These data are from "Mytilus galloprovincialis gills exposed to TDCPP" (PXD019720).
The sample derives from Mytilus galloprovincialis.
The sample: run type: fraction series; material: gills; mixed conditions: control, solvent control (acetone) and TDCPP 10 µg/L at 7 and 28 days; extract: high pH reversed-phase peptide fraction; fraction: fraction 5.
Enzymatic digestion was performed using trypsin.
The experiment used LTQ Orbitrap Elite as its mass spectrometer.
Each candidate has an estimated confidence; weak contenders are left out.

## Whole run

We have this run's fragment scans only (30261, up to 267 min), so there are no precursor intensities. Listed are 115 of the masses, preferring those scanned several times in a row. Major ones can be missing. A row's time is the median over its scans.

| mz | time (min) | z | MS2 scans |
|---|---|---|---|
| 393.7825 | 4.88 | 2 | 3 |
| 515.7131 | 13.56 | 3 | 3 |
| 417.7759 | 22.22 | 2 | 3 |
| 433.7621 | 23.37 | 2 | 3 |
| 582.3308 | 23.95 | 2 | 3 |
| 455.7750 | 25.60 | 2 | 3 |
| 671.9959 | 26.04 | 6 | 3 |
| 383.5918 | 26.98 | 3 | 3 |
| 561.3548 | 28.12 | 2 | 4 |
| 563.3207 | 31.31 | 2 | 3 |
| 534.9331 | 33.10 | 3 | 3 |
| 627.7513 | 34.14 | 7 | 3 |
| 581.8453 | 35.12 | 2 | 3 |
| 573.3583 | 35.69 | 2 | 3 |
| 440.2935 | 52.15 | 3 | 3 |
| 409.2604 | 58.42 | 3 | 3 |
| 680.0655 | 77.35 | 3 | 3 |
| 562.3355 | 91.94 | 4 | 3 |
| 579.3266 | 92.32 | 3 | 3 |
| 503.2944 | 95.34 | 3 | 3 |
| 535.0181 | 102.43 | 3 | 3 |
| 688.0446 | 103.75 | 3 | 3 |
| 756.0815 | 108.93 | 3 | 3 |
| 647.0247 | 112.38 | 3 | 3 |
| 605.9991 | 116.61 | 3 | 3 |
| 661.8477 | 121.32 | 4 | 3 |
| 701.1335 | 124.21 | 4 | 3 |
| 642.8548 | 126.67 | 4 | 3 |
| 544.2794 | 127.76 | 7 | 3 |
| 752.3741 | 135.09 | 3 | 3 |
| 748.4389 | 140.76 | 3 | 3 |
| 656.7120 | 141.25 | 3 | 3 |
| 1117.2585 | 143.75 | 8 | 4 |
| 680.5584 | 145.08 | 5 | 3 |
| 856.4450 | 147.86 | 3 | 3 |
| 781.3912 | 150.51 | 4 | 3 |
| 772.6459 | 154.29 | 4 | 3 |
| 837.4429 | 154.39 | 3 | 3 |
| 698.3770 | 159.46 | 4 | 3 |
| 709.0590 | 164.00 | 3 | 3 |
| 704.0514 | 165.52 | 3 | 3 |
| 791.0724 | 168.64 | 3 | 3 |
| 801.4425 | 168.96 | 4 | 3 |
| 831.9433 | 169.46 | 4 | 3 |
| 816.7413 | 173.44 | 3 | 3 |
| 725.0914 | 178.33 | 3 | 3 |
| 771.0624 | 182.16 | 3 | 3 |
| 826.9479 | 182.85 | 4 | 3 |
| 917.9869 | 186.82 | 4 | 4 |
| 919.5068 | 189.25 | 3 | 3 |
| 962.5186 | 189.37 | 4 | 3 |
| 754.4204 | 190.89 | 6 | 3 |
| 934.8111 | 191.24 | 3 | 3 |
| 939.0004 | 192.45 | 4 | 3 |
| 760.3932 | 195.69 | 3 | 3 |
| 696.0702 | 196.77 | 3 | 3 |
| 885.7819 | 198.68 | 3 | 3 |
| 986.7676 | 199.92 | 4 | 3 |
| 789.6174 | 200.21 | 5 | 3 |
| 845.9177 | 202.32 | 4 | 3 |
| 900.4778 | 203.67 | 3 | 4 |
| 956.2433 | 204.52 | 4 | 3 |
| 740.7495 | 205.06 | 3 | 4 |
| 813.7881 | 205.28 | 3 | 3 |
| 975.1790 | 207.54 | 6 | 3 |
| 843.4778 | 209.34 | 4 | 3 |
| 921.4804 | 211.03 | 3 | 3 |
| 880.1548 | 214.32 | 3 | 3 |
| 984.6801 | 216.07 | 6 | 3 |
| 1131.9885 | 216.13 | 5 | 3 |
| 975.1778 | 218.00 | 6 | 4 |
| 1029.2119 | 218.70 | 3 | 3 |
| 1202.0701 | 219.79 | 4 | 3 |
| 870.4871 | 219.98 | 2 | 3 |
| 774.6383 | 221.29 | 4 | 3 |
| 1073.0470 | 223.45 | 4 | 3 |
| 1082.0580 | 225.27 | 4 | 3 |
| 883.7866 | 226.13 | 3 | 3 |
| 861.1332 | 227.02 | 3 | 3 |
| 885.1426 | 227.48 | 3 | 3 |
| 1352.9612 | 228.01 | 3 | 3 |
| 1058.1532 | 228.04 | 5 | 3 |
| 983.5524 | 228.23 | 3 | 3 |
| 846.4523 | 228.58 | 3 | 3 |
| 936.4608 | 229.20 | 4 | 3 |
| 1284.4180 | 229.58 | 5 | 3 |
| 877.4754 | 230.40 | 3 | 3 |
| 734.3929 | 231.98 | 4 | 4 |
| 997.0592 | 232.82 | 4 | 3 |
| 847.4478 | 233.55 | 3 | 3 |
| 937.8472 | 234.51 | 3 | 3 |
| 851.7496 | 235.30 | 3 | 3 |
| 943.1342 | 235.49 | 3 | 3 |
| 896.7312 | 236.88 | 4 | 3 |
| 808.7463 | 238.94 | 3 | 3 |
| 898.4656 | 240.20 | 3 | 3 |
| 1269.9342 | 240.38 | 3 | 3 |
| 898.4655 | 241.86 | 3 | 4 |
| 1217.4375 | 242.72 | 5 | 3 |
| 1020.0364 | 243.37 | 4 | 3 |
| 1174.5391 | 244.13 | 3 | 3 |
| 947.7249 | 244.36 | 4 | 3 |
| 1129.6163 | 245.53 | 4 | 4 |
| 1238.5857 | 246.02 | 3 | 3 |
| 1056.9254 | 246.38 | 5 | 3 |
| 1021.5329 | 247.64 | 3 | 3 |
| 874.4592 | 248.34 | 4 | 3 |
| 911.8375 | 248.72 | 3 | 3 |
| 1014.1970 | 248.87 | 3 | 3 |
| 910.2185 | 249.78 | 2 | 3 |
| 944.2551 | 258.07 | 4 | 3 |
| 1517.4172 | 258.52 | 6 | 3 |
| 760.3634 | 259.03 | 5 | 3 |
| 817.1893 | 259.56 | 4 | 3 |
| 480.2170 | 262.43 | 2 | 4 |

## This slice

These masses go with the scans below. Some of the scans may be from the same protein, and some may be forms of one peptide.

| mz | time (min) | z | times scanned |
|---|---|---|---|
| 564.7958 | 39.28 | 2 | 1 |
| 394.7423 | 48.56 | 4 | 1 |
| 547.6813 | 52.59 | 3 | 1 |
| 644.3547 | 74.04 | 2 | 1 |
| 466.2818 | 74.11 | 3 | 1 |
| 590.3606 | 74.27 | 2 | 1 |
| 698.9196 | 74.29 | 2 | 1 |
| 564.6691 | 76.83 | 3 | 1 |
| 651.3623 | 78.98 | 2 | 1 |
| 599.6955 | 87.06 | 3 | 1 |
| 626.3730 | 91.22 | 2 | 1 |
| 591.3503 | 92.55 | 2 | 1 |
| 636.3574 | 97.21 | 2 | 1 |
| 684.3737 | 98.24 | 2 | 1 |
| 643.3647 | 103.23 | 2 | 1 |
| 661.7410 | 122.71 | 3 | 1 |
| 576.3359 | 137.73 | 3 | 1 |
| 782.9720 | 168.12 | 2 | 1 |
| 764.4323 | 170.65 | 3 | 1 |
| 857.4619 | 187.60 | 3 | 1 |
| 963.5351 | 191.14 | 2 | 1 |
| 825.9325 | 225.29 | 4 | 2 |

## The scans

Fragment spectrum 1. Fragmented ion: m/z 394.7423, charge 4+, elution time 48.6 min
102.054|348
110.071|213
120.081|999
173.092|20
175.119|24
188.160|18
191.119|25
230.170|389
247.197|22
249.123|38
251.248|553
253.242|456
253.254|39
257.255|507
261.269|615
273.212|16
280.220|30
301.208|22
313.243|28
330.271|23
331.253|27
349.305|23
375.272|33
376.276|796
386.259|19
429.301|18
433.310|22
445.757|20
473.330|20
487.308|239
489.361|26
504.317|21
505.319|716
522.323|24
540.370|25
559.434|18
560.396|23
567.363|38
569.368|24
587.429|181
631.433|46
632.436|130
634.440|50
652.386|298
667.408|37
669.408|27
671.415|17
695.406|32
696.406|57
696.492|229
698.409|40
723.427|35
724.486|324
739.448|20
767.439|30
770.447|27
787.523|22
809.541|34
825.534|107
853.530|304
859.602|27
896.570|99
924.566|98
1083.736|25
Peak identities: 102.054 [immonium E]; 110.071 [immonium H]; 120.081 [immonium F]; 230.170 [whole tag]; 376.276 [y(1)]; 487.308 [y(2)-H2O]; 505.319 [y(2)]; 559.434 [a(1)]; 587.429 [b(1)]; 652.386 [y(3)]; 696.492 [a(2)]; 723.427 [y(4)]; 724.486 [b(2)]; 825.534 [a(3)]; 853.530 [b(3)]; 896.570 [a(4)]; 924.566 [b(4)]
Match: (tmt)-K(tmt)HEAFEK(tmt) (0.99)
From: Spectrin beta chain (MGAL_10B079156, A0A8B6DFY0)

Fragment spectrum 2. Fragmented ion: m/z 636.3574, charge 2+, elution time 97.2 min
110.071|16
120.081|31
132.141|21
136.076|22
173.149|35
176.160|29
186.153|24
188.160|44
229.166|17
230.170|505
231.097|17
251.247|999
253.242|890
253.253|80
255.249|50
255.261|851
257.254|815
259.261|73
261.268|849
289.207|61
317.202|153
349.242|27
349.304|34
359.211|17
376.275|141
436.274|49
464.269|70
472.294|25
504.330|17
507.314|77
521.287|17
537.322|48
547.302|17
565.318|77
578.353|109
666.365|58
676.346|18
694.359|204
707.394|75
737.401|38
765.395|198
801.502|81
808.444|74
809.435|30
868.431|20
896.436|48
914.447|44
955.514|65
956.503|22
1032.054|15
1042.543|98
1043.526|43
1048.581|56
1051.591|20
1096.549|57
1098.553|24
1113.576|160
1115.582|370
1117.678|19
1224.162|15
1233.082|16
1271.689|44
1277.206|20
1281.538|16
Peak identities: 120.081 [immonium F]; 230.170 [whole tag]; 289.207 [a(1)]; 317.202 [b(1)]; 376.275 [y(1)]; 436.274 [a(2)]; 464.269 [b(2)]; 507.314 [y(2)]; 537.322 [a(3)]; 547.302 [b(3)-H2O]; 565.318 [b(3)]; 578.353 [y(3)]; 666.365 [a(4)]; 676.346 [b(4)-H2O]; 694.359 [b(4)]; 707.394 [y(4)]; 737.401 [a(5)]; 765.395 [b(5)]; 808.444 [y(5)]; 896.436 [b(6)]; 955.514 [y(6)]
Match: (tmt)-SFTEAMK(tmt) (0.99)
From: Enolase (MGAL_10B060766, A0A8B6C2P9)

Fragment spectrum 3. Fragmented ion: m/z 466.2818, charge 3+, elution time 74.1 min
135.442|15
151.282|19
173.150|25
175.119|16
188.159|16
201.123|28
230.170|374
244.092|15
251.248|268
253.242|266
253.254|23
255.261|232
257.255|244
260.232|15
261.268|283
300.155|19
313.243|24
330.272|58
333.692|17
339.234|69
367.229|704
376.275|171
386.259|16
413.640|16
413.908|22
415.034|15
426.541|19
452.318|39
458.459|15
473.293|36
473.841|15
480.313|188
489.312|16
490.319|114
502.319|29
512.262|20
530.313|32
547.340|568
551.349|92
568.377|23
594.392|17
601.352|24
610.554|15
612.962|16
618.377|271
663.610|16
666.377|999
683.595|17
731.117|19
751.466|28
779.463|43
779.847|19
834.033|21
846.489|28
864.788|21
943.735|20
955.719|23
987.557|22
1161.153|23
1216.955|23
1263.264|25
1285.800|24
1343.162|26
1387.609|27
Peak identities: 230.170 [whole tag]; 300.155 [int IAD]; 333.692 [b(4) 2+]; 339.234 [a(1)]; 367.229 [b(1)]; 376.275 [y(1)]; 452.318 [a(2)]; 473.293 [y(2)-NH3]; 480.313 [b(2)]; 490.319 [y(2)]; 530.313 [y(3)-NH3]; 547.340 [y(3)]; 551.349 [b(3)]; 601.352 [y(4)-NH3]; 618.377 [y(4)]; 666.377 [b(4)]; 751.466 [a(5)]; 779.463 [b(5)]; 846.489 [y(6)]
Match: (tmt)-HIADLAGNK(tmt) (0.99)
From: Enolase (MGAL_10B060766, A0A8B6C2P9)

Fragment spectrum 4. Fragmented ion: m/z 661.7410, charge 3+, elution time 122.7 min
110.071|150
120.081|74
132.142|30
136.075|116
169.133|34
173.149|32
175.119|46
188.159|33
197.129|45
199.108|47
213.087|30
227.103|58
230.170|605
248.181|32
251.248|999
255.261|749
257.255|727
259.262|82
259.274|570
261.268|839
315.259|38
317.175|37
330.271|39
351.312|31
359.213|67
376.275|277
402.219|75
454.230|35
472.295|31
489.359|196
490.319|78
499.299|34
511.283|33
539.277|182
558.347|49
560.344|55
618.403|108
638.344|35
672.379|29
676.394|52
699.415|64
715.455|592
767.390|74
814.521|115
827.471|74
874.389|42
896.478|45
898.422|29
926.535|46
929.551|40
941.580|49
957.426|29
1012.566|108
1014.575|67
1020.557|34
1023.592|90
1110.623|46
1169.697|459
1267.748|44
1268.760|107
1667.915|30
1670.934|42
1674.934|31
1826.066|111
Peak identities: 230.170 [whole tag]; 359.213 [b(1)]; 376.275 [y(1)]; 454.230 [int PQID]; 489.359 [y(2)]; 618.403 [y(3)]; 715.455 [y(4)]; 814.521 [y(5)]; 929.551 [y(6)]; 941.580 [b(4)]; 1169.697 [b(6)]; 1267.748 [y(9)]; 1268.760 [b(7)]
Match: (tmt)-EK(tmt)PQIDVPELK(tmt) (0.99)
From: Exonuclease domain-containing protein (MGAL_10B035727, A0A8B6DAI3)

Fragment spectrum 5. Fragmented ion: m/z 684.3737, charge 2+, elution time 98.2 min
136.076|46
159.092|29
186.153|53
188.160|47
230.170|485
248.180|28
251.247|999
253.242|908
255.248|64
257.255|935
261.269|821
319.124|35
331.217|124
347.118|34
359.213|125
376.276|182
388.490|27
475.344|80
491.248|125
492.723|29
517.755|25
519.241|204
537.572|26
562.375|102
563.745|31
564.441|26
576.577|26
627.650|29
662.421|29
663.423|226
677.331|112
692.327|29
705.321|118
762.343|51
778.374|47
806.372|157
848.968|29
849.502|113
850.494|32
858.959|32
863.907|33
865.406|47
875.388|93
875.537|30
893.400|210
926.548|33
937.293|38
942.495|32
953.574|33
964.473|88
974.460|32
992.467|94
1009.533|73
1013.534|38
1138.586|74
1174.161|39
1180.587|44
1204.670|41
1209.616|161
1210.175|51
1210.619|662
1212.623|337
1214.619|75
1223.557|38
Peak identities: 159.092 [immonium W]; 230.170 [whole tag]; 331.217 [a(1)]; 359.213 [b(1)]; 376.276 [y(1)]; 475.344 [y(2)]; 491.248 [a(2)]; 519.241 [b(2)]; 562.375 [y(3)]; 663.423 [y(4)]; 677.331 [a(3)]; 705.321 [b(3)]; 778.374 [a(4)]; 806.372 [b(4)]; 849.502 [y(5)]; 865.406 [a(5)]; 875.388 [b(5)-H2O]; 893.400 [b(5)]; 964.473 [a(6)]; 974.460 [b(6)-H2O]; 992.467 [b(6)]; 1009.533 [y(6)]
Match: (tmt)-EC(cam)WTSVK(tmt) (0.99)
From: glutathione transferase (MGAL_10B052408, A0A8B6CC47)

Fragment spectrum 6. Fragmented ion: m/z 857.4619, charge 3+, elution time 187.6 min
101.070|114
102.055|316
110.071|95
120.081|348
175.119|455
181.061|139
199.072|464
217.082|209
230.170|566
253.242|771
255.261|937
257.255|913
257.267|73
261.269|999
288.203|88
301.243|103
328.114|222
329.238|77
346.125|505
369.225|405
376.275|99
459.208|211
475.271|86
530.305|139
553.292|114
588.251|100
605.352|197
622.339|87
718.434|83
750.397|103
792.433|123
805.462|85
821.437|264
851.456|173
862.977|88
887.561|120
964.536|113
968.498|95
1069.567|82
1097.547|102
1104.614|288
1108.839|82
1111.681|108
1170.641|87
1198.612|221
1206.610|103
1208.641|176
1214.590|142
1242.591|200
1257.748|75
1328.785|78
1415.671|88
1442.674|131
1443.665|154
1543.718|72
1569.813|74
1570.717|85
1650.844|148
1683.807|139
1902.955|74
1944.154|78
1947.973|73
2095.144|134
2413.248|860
Peak identities: 101.070 [immonium Q]; 102.055 [a(1)]; 175.119 [y(1)]; 199.072 [b(2)-H2O]; 217.082 [b(2)]; 230.170 [whole tag]; 288.203 [y(2)]; 328.114 [b(3)-H2O]; 346.125 [b(3)]; 459.208 [b(4)]; 530.305 [y(4)]; 588.251 [b(5)]; 851.456 [parent-H2O 3+]; 862.977 [y(12)-NH3 2+]; 887.561 [y(5)]; 1104.614 [y(16)-NH3 2+]; 1111.681 [y(7)-NH3]; 1242.591 [b(10)]; 1257.748 [y(8)]; 1328.785 [y(9)]; 1442.674 [b(12)]; 1683.807 [b(14)]; 2095.144 [y(15)-NH3]
Match: (ac)-SSELEQLRQEAEQLK(tmt)NQIR (0.99)
From: Uncharacterized protein (MGAL_10B069529, A0A8B6HE35)

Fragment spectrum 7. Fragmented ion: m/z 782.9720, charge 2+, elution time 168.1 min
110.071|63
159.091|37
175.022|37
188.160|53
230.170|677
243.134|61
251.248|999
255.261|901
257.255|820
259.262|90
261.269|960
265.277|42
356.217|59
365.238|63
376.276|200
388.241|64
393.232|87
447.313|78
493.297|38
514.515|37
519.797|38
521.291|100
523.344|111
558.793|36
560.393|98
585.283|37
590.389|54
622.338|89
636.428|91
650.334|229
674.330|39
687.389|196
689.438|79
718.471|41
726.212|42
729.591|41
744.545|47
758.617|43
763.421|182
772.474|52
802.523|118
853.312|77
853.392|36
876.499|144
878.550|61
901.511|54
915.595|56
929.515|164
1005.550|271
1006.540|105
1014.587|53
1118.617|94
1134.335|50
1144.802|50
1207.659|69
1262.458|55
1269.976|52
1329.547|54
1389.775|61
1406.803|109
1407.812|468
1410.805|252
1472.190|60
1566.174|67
Peak identities: 230.170 [whole tag]; 356.217 [int ELL]; 365.238 [a(1)]; 376.276 [y(1)]; 393.232 [b(1)]; 447.313 [y(2)]; 493.297 [a(2)]; 521.291 [b(2)]; 560.393 [y(3)]; 622.338 [a(3)]; 650.334 [b(3)]; 689.438 [y(4)]; 763.421 [b(4)]; 802.523 [y(5)]; 876.499 [b(5)]; 915.595 [y(6)]; 1005.550 [b(6)]; 1118.617 [b(7)]
Match: (tmt)-YQELLELAK(tmt) (0.99)
From: Spectrin beta chain (MGAL_10B079156, A0A8B6DFY0)

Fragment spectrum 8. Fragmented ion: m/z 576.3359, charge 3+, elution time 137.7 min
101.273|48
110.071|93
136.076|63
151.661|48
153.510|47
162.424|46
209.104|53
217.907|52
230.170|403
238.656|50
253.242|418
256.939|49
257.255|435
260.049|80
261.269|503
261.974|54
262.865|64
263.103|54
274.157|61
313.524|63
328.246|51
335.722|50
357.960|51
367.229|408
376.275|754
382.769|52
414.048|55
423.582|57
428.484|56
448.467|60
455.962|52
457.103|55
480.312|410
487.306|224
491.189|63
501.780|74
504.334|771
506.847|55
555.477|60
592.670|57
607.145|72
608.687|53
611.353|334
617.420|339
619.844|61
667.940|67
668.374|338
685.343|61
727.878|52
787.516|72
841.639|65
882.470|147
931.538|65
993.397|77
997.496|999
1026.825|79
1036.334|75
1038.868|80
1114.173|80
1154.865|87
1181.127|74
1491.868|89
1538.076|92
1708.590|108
Peak identities: 110.071 [immonium H]; 230.170 [whole tag]; 367.229 [b(1)]; 376.275 [y(1)]; 480.312 [b(2)]; 487.306 [y(2)-NH3]; 504.334 [y(2)]; 611.353 [b(3)]; 617.420 [y(3)]; 668.374 [b(4)]; 882.470 [b(6)]; 997.496 [b(7)]
Match: (tmt)-HLMGVDDLLQK(tmt) (0.99)
From: Spectrin beta chain (MGAL_10B079156, A0A8B6DFY0)

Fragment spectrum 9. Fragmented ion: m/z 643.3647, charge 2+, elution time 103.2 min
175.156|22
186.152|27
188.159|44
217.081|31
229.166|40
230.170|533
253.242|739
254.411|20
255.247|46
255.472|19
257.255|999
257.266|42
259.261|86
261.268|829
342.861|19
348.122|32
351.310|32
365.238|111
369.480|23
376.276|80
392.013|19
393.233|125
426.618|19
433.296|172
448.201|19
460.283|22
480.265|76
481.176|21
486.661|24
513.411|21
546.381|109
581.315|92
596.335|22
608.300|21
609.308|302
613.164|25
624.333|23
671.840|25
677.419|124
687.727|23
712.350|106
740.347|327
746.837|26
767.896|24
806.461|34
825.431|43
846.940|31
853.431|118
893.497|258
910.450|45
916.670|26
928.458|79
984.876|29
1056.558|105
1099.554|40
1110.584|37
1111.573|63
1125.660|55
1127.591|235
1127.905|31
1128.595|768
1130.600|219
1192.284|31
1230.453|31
Peak identities: 230.170 [whole tag]; 348.122 [int SEM]; 365.238 [a(1)]; 376.276 [y(1)]; 393.233 [b(1)]; 433.296 [y(2)]; 480.265 [b(2)]; 546.381 [y(3)]; 581.315 [a(3)]; 609.308 [b(3)]; 677.419 [y(4)]; 712.350 [a(4)]; 740.347 [b(4)]; 806.461 [y(5)]; 825.431 [a(5)]; 853.431 [b(5)]; 893.497 [y(6)]; 910.450 [b(6)]
Match: (tmt)-YSEMIGK(tmt) (0.99)
From: Histone H1/5 (MGAL_10B020906, A0A8B6HL96)

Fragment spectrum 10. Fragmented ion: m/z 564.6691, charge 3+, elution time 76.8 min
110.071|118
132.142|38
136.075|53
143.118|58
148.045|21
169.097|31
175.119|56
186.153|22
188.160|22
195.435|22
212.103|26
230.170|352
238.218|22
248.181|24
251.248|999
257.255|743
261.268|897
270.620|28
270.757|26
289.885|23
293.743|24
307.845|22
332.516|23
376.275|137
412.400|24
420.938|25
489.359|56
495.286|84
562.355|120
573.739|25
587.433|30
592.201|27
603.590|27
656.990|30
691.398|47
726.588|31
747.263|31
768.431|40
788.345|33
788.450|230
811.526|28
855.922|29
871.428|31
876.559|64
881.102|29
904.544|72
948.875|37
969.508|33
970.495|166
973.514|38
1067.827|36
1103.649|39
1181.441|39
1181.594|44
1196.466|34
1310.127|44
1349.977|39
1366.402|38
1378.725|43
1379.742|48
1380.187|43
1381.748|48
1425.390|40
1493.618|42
Peak identities: 230.170 [whole tag]; 376.275 [y(1)]; 562.355 [y(2)]; 587.433 [b(1)]; 691.398 [y(3)]; 788.450 [y(4)]; 876.559 [a(4)]; 904.544 [b(4)]
Match: (tmt)-K(tmt)STEPEWK(tmt) (0.80)
From: Exonuclease domain-containing protein (MGAL_10B035727, A0A8B6DAI3), if the peptide is right

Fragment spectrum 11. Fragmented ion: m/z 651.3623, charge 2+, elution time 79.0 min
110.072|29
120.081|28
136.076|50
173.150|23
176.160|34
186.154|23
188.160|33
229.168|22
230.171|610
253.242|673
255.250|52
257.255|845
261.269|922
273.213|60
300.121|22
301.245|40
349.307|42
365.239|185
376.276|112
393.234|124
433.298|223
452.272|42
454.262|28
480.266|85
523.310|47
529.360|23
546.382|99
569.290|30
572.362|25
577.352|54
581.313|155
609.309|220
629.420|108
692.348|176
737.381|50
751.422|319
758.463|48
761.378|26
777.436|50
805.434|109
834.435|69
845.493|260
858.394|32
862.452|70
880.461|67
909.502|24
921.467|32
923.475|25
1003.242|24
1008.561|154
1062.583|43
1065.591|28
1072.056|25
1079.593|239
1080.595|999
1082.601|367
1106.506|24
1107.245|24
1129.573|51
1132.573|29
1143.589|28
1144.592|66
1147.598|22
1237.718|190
Compared with scan 9, the neutral mass is about 16.00 Da heavier. The peaks in common include scan 9's b(1), b(2), b(3), y(1), y(2) and y(3).
Peak identities: 136.076 [immonium Y]; 230.171 [whole tag]; 365.239 [a(1)]; 376.276 [y(1)]; 393.234 [b(1)]; 433.298 [y(2)]; 452.272 [a(2)]; 480.266 [b(2)]; 529.360 [y(3)-NH3]; 546.382 [y(3)]; 581.313 [a(3)]; 609.309 [b(3)]; 629.420 [y(4)-CH4SO]; 692.348 [b(4)-CH4SO]; 758.463 [y(5)-CH4SO]; 805.434 [y(5)-NH3]; 845.493 [y(6)-CH4SO]; 862.452 [b(6)-CH4SO]
Match: (tmt)-YSEM(ox)IGK(tmt) (0.98)
From: Histone H1/5 (MGAL_10B020906, A0A8B6HL96)

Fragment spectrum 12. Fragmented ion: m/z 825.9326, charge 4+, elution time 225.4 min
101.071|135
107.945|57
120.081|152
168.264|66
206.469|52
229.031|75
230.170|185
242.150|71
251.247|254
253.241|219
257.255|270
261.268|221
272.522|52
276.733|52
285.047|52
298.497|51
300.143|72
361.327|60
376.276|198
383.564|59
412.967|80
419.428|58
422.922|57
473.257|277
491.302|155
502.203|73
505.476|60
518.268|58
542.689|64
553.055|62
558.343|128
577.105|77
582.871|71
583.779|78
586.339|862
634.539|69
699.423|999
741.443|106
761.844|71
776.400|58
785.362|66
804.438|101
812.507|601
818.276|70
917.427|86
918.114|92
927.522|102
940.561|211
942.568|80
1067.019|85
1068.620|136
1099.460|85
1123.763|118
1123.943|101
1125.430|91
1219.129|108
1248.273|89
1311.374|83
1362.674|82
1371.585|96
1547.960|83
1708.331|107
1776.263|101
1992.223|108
Peak identities: 101.071 [immonium Q]; 120.081 [immonium F]; 230.170 [whole tag]; 242.150 [int QL]; 376.276 [y(1)]; 473.257 [b(2)]; 491.302 [y(2)]; 558.343 [a(3)]; 586.339 [b(3)]; 699.423 [b(4)]; 741.443 [y(4)]; 812.507 [b(5)]; 927.522 [y(5)]; 940.561 [b(6)]; 1068.620 [b(7)]
Match: (tmt)-DQLLLQQFLQEC(cam)DELRDWLHDK(tmt) (0.90)
From: Spectrin beta chain (MGAL_10B079156, A0A8B6DFY0)

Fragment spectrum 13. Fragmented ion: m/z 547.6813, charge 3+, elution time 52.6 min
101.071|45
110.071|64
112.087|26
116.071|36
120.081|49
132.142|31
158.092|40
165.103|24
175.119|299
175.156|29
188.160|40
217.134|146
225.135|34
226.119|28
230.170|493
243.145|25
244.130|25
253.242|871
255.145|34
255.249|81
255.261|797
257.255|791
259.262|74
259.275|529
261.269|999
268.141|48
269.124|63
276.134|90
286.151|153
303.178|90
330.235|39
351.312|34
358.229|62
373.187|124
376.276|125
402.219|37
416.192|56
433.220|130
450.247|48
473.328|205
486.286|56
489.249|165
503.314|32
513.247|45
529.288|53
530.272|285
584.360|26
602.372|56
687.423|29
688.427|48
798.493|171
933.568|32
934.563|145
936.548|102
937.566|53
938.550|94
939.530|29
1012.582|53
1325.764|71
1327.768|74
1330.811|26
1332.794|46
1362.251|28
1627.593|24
Peak identities: 101.071 [immonium Q]; 230.170 [whole tag]; 330.235 [a(1)]; 358.229 [b(1)]; 376.276 [y(1)]; 473.328 [y(2)]; 486.286 [b(2)]; 584.360 [y(3)-H2O]; 602.372 [y(3)]; 798.493 [y(5)]
Match: (tmt)-QQK(tmt)PVEPK(tmt) (0.90)
From: Neural cell adhesion molecule (MGAL_10B029499, A0A8B6EE91)

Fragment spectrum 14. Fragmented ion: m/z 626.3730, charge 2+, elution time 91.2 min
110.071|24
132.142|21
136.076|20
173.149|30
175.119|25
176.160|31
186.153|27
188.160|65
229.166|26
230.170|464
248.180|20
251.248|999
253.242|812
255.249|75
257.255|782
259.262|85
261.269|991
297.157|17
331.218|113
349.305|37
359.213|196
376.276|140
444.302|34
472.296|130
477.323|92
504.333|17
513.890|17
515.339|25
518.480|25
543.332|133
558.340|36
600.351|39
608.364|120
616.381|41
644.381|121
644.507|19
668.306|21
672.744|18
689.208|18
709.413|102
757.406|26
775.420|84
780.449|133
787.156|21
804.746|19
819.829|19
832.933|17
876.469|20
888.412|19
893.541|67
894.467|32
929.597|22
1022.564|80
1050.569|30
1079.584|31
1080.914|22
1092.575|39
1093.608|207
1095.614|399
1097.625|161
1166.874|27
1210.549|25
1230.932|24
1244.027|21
Peak identities: 230.170 [whole tag]; 331.218 [a(1)]; 359.213 [b(1)]; 376.276 [y(1)]; 444.302 [a(2)]; 472.296 [b(2)]; 477.323 [y(2)]; 515.339 [a(3)]; 543.332 [b(3)]; 608.364 [y(3)]; 644.381 [b(4)]; 709.413 [y(4)]; 757.406 [b(5)-H2O]; 775.420 [b(5)]; 780.449 [y(5)]; 876.469 [b(6)]; 893.541 [y(6)]
Match: (tmt)-EIATMTK(tmt) (0.50); (tmt)-EITAMTK(tmt) (0.20)

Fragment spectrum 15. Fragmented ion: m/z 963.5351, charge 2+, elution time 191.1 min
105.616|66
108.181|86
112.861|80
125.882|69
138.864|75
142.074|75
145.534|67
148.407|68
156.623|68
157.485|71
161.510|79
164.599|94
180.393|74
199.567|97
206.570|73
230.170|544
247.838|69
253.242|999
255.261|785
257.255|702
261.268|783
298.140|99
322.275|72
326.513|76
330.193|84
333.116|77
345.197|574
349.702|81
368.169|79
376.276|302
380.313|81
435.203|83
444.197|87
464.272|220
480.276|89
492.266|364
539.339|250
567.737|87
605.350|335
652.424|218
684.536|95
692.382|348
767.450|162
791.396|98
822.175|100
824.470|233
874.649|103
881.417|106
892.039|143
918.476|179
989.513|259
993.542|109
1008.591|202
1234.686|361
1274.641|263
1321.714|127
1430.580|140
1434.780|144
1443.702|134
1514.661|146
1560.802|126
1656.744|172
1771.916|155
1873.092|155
Peak identities: 230.170 [whole tag]; 298.140 [int PEA]; 345.197 [b(1)]; 376.276 [y(1)]; 464.272 [a(2)]; 492.266 [b(2)]; 539.339 [y(2)]; 605.350 [b(3)]; 652.424 [y(3)]; 692.382 [b(4)]; 767.450 [y(4)]; 824.470 [y(5)]; 918.476 [b(6)]; 989.513 [b(7)]; 1008.591 [y(7)]; 1234.686 [y(9)]; 1274.641 [b(10)]; 1321.714 [y(10)]
Match: (tmt)-DFLSPEALGDLYK(tmt) (0.99)
From: Enolase (MGAL_10B060766, A0A8B6C2P9)

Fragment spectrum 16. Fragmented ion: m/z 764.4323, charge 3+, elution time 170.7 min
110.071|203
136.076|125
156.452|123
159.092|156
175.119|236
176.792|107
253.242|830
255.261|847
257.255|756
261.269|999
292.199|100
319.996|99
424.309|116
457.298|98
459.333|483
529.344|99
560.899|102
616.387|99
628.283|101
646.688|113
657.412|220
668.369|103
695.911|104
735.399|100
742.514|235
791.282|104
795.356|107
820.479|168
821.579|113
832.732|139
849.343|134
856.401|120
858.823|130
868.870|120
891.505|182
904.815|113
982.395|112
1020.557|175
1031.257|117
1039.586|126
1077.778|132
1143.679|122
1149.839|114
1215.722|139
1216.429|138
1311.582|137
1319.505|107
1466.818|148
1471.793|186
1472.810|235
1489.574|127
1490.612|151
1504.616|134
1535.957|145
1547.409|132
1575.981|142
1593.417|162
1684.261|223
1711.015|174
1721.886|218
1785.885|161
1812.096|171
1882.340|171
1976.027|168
Peak identities: 136.076 [immonium Y]; 159.092 [immonium W]; 175.119 [y(1)]; 457.298 [b(2)]; 657.412 [b(4)]; 742.514 [y(4)]; 820.479 [b(5)]; 891.505 [b(6)]; 1020.557 [b(7)]; 1471.793 [y(10)]; 1721.886 [y(12)]
Match: (tmt)-INISYAEEWVDK(tmt)PLR (0.99)
From: DNA-3-methyladenine glycosylase (MGAL_10B031516, A0A8B6GUN2)

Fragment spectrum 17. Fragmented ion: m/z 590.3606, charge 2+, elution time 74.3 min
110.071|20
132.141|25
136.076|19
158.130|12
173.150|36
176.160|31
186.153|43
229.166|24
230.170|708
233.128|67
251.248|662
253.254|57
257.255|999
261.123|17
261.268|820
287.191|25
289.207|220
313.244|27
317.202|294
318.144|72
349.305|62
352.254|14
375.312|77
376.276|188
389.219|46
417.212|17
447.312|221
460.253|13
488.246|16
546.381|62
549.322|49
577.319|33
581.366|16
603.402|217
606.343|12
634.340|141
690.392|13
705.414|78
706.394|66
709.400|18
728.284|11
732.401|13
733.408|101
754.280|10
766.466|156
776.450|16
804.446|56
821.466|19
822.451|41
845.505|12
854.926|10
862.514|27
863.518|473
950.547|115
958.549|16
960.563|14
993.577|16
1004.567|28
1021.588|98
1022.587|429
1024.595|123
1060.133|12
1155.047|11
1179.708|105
Peak identities: 136.076 [immonium Y]; 230.170 [whole tag]; 289.207 [a(1)]; 317.202 [b(1)]; 318.144 [int PYG]; 376.276 [y(1)]; 417.212 [int PYGV]; 447.312 [y(2)]; 488.246 [int PYGVA]; 546.381 [y(3)]; 549.322 [a(3)]; 577.319 [b(3)]; 603.402 [y(4)]; 606.343 [a(4)]; 634.340 [b(4)]; 705.414 [a(5)]; 733.408 [b(5)]; 766.466 [y(5)]; 776.450 [a(6)]; 804.446 [b(6)]; 863.518 [y(6)]; 1179.708 [parent]
Match: (tmt)-SPYGVAK(tmt) (0.98)
From: GDP-mannose 4,6 dehydratase (MGAL_10B025326, A0A8B6F978)

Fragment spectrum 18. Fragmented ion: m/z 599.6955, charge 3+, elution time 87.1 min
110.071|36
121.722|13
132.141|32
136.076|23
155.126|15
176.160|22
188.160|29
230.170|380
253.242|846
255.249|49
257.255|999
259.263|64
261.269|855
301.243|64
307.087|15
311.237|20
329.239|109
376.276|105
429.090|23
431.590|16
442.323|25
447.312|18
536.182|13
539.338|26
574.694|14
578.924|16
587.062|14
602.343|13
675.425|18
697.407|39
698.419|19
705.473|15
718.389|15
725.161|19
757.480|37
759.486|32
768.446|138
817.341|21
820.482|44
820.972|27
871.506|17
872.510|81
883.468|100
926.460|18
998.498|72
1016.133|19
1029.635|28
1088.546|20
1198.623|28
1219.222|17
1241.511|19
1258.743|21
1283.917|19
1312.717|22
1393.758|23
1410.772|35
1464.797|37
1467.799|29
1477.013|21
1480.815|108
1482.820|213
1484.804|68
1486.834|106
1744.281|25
Peak identities: 136.076 [immonium Y]; 230.170 [whole tag]; 301.243 [a(1)]; 329.239 [b(1)]; 376.276 [y(1)]; 442.323 [b(2)]; 539.338 [y(2)]; 697.407 [y(4)]; 768.446 [y(5)]; 883.468 [y(6)]; 998.498 [y(7)]; 1029.635 [b(5)]; 1258.743 [b(8)]
Match: (tmt)-VIK(tmt)DDAGTYK(tmt) (0.90)
From: Neural cell adhesion molecule (MGAL_10B029499, A0A8B6EE91)

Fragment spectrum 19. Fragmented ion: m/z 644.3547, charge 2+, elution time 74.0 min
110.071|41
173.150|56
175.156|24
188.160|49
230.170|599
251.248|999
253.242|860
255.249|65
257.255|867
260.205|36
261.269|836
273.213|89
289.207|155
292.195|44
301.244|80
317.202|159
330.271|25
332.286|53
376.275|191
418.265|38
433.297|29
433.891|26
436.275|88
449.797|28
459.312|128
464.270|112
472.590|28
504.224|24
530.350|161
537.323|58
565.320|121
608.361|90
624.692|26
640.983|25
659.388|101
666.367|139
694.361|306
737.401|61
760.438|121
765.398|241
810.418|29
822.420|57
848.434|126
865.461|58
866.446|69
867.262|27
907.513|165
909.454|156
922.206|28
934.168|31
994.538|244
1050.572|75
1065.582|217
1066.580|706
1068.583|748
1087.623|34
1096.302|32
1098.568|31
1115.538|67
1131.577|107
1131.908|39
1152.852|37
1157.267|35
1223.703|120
Against scan 2, this peptide measures about 15.99 Da heavier. The peaks in common include scan 2's b(1), b(2), b(3), b(4), b(5) and y(1).
Peak identities: 230.170 [whole tag]; 289.207 [a(1)]; 317.202 [b(1)]; 376.275 [y(1)]; 436.275 [a(2)]; 459.312 [y(2)-CH4SO]; 464.270 [b(2)]; 530.350 [y(3)-CH4SO]; 537.323 [a(3)]; 565.320 [b(3)]; 659.388 [y(4)-CH4SO]; 666.367 [a(4)]; 694.361 [b(4)]; 737.401 [a(5)]; 760.438 [y(5)-CH4SO]; 765.398 [b(5)]; 848.434 [b(6)-CH4SO]; 907.513 [y(6)-CH4SO]
Match: (tmt)-SFTEAM(ox)K(tmt) (0.90)
From: Enolase (MGAL_10B060766, A0A8B6C2P9)

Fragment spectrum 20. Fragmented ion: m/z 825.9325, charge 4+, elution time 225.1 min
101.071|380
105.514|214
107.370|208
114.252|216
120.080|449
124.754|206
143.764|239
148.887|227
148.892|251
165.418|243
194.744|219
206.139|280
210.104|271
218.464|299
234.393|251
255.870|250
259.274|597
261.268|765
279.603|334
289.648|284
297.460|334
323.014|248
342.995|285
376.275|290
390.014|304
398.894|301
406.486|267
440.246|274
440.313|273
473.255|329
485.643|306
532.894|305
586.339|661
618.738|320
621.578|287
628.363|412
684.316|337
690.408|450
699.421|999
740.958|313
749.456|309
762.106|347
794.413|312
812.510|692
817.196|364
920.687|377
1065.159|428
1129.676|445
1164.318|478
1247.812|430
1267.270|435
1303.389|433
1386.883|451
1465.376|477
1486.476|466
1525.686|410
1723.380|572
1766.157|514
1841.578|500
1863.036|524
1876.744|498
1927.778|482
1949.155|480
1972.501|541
Same precursor as scan 12 and at about the same time. The peaks in common include that scan's b(2), b(3), b(4), b(5) and y(1).
Peak identities: 101.071 [immonium Q]; 120.080 [immonium F]; 376.275 [y(1)]; 473.255 [b(2)]; 586.339 [b(3)]; 628.363 [y(3)]; 699.421 [b(4)]; 812.510 [b(5)]
Match: (tmt)-DQLLLQQFLQEC(cam)DELRDWLHDK(tmt) (0.90)
From: Spectrin beta chain (MGAL_10B079156, A0A8B6DFY0)

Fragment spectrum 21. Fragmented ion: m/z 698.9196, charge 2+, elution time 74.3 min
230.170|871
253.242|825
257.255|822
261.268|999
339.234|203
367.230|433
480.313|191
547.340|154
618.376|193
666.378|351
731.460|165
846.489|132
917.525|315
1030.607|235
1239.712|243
Same neutral mass as scan 3, at another charge and at about the same time. Recurring here: that scan's b(1), b(2), b(4), y(3), y(4) and y(6).
Peak identities: 230.170 [whole tag]; 339.234 [a(1)]; 367.230 [b(1)]; 480.313 [b(2)]; 547.340 [y(3)]; 618.376 [y(4)]; 666.378 [b(4)]; 731.460 [y(5)]; 846.489 [y(6)]; 917.525 [y(7)]; 1030.607 [y(8)]
Match: (tmt)-HIADLAGNK(tmt) (0.99)
From: Enolase (MGAL_10B060766, A0A8B6C2P9)

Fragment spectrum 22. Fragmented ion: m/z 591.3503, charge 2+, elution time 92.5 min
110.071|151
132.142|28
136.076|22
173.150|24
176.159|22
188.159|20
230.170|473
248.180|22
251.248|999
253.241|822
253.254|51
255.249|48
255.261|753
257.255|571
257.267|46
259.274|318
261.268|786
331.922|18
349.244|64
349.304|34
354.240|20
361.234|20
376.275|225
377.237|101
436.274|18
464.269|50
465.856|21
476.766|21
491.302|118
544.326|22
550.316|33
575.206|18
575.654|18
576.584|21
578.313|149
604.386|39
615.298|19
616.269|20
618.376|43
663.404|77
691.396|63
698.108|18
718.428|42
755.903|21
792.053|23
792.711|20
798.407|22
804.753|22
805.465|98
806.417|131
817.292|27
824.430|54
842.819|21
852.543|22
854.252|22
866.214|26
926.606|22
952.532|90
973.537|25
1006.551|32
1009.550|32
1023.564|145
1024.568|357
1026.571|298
Peak identities: -
Match: no confident match

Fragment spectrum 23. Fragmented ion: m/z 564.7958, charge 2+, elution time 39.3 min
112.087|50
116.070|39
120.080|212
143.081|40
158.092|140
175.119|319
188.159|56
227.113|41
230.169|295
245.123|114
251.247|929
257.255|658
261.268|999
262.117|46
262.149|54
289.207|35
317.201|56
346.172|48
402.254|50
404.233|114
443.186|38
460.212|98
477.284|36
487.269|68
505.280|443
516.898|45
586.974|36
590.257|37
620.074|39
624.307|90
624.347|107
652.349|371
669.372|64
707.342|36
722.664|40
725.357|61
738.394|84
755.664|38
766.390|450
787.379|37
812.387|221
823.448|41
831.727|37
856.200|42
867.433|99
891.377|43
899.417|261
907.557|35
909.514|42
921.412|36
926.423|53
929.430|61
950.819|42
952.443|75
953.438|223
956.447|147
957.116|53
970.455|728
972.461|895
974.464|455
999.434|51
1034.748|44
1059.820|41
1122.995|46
Peak identities: 112.087 [immonium R-NH3]; 120.080 [immonium F]; 158.092 [y(1)-NH3]; 175.119 [y(1)]; 230.169 [whole tag]; 245.123 [y(2)-NH3]; 262.149 [y(2)]; 289.207 [a(1)]; 317.201 [b(1)]; 346.172 [y(3)-NH3]; 404.233 [b(2)]; 460.212 [y(4)-NH3]; 477.284 [a(3)]; 487.269 [b(3)-H2O]; 505.280 [b(3)]; 624.307 [y(5)]; 652.349 [b(4)]; 707.342 [y(6)-H2O]; 725.357 [y(6)]; 738.394 [a(5)]; 766.390 [b(5)]; 812.387 [y(7)]; 867.433 [b(6)]
Match: (tmt)-SSTFNTSR (0.99)
From: GDP-mannose 4,6 dehydratase (MGAL_10B025326, A0A8B6F978)

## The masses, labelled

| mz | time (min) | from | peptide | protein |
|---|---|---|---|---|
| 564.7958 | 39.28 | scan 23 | (tmt)-SSTFNTSR | GDP-mannose 4,6 dehydratase (A0A8B6F978) |
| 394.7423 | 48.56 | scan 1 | (tmt)-K(tmt)HEAFEK(tmt) | Spectrin beta chain (A0A8B6DFY0) |
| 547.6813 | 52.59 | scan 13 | (tmt)-QQK(tmt)PVEPK(tmt) | Neural cell adhesion molecule (A0A8B6EE91) |
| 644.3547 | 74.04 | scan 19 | (tmt)-SFTEAM(ox)K(tmt) | Enolase (A0A8B6C2P9) |
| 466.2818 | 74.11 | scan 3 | (tmt)-HIADLAGNK(tmt) | Enolase (A0A8B6C2P9) |
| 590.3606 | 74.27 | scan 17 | (tmt)-SPYGVAK(tmt) | GDP-mannose 4,6 dehydratase (A0A8B6F978) |
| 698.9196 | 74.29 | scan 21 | (tmt)-HIADLAGNK(tmt) | Enolase (A0A8B6C2P9) |
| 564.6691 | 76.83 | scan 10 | (tmt)-K(tmt)STEPEWK(tmt) (uncertain) | Exonuclease domain-containing protein (A0A8B6DAI3), if the peptide is right |
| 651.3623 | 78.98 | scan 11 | (tmt)-YSEM(ox)IGK(tmt) | Histone H1/5 (A0A8B6HL96) |
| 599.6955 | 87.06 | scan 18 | (tmt)-VIK(tmt)DDAGTYK(tmt) | Neural cell adhesion molecule (A0A8B6EE91) |
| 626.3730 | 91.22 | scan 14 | (tmt)-EIATMTK(tmt) (uncertain) | - |
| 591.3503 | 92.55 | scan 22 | no label | - |
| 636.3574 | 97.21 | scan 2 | (tmt)-SFTEAMK(tmt) | Enolase (A0A8B6C2P9) |
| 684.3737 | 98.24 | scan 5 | (tmt)-EC(cam)WTSVK(tmt) | glutathione transferase (A0A8B6CC47) |
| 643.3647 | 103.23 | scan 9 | (tmt)-YSEMIGK(tmt) | Histone H1/5 (A0A8B6HL96) |
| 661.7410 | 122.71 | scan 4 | (tmt)-EK(tmt)PQIDVPELK(tmt) | Exonuclease domain-containing protein (A0A8B6DAI3) |
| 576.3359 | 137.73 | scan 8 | (tmt)-HLMGVDDLLQK(tmt) | Spectrin beta chain (A0A8B6DFY0) |
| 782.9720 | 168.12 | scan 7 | (tmt)-YQELLELAK(tmt) | Spectrin beta chain (A0A8B6DFY0) |
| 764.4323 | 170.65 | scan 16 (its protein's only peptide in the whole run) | (tmt)-INISYAEEWVDK(tmt)PLR | DNA-3-methyladenine glycosylase (A0A8B6GUN2) (rests on one peptide) |
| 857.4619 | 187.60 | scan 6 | (ac)-SSELEQLRQEAEQLK(tmt)NQIR | Uncharacterized protein (A0A8B6HE35) |
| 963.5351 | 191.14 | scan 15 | (tmt)-DFLSPEALGDLYK(tmt) | Enolase (A0A8B6C2P9) |
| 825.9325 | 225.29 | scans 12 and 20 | (tmt)-DQLLLQQFLQEC(cam)DELRDWLHDK(tmt) | Spectrin beta chain (A0A8B6DFY0) |

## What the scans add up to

- Scans 1, 7, 8, 12 and 20: 4 peptides of Spectrin beta chain (MGAL_10B079156, A0A8B6DFY0). These scans cover residues 554-564, 830-838, 1272-1293 and 2057-2063 of its 2419 residues.
- Scans 2, 3, 15, 19 and 21: 3 peptides of Enolase (MGAL_10B060766, A0A8B6C2P9). These scans cover residues 133-141, 177-183 and 270-282 of its 433 residues.
- Scans 13 and 18: 2 peptides of Neural cell adhesion molecule (MGAL_10B029499, A0A8B6EE91). These scans cover residues 274-283 and 1020-1027 of its 1140 residues.
- Scans 17 and 23: 2 peptides of GDP-mannose 4,6 dehydratase (MGAL_10B025326, A0A8B6F978). These scans cover residues 43-50 and 163-169 of its 298 residues.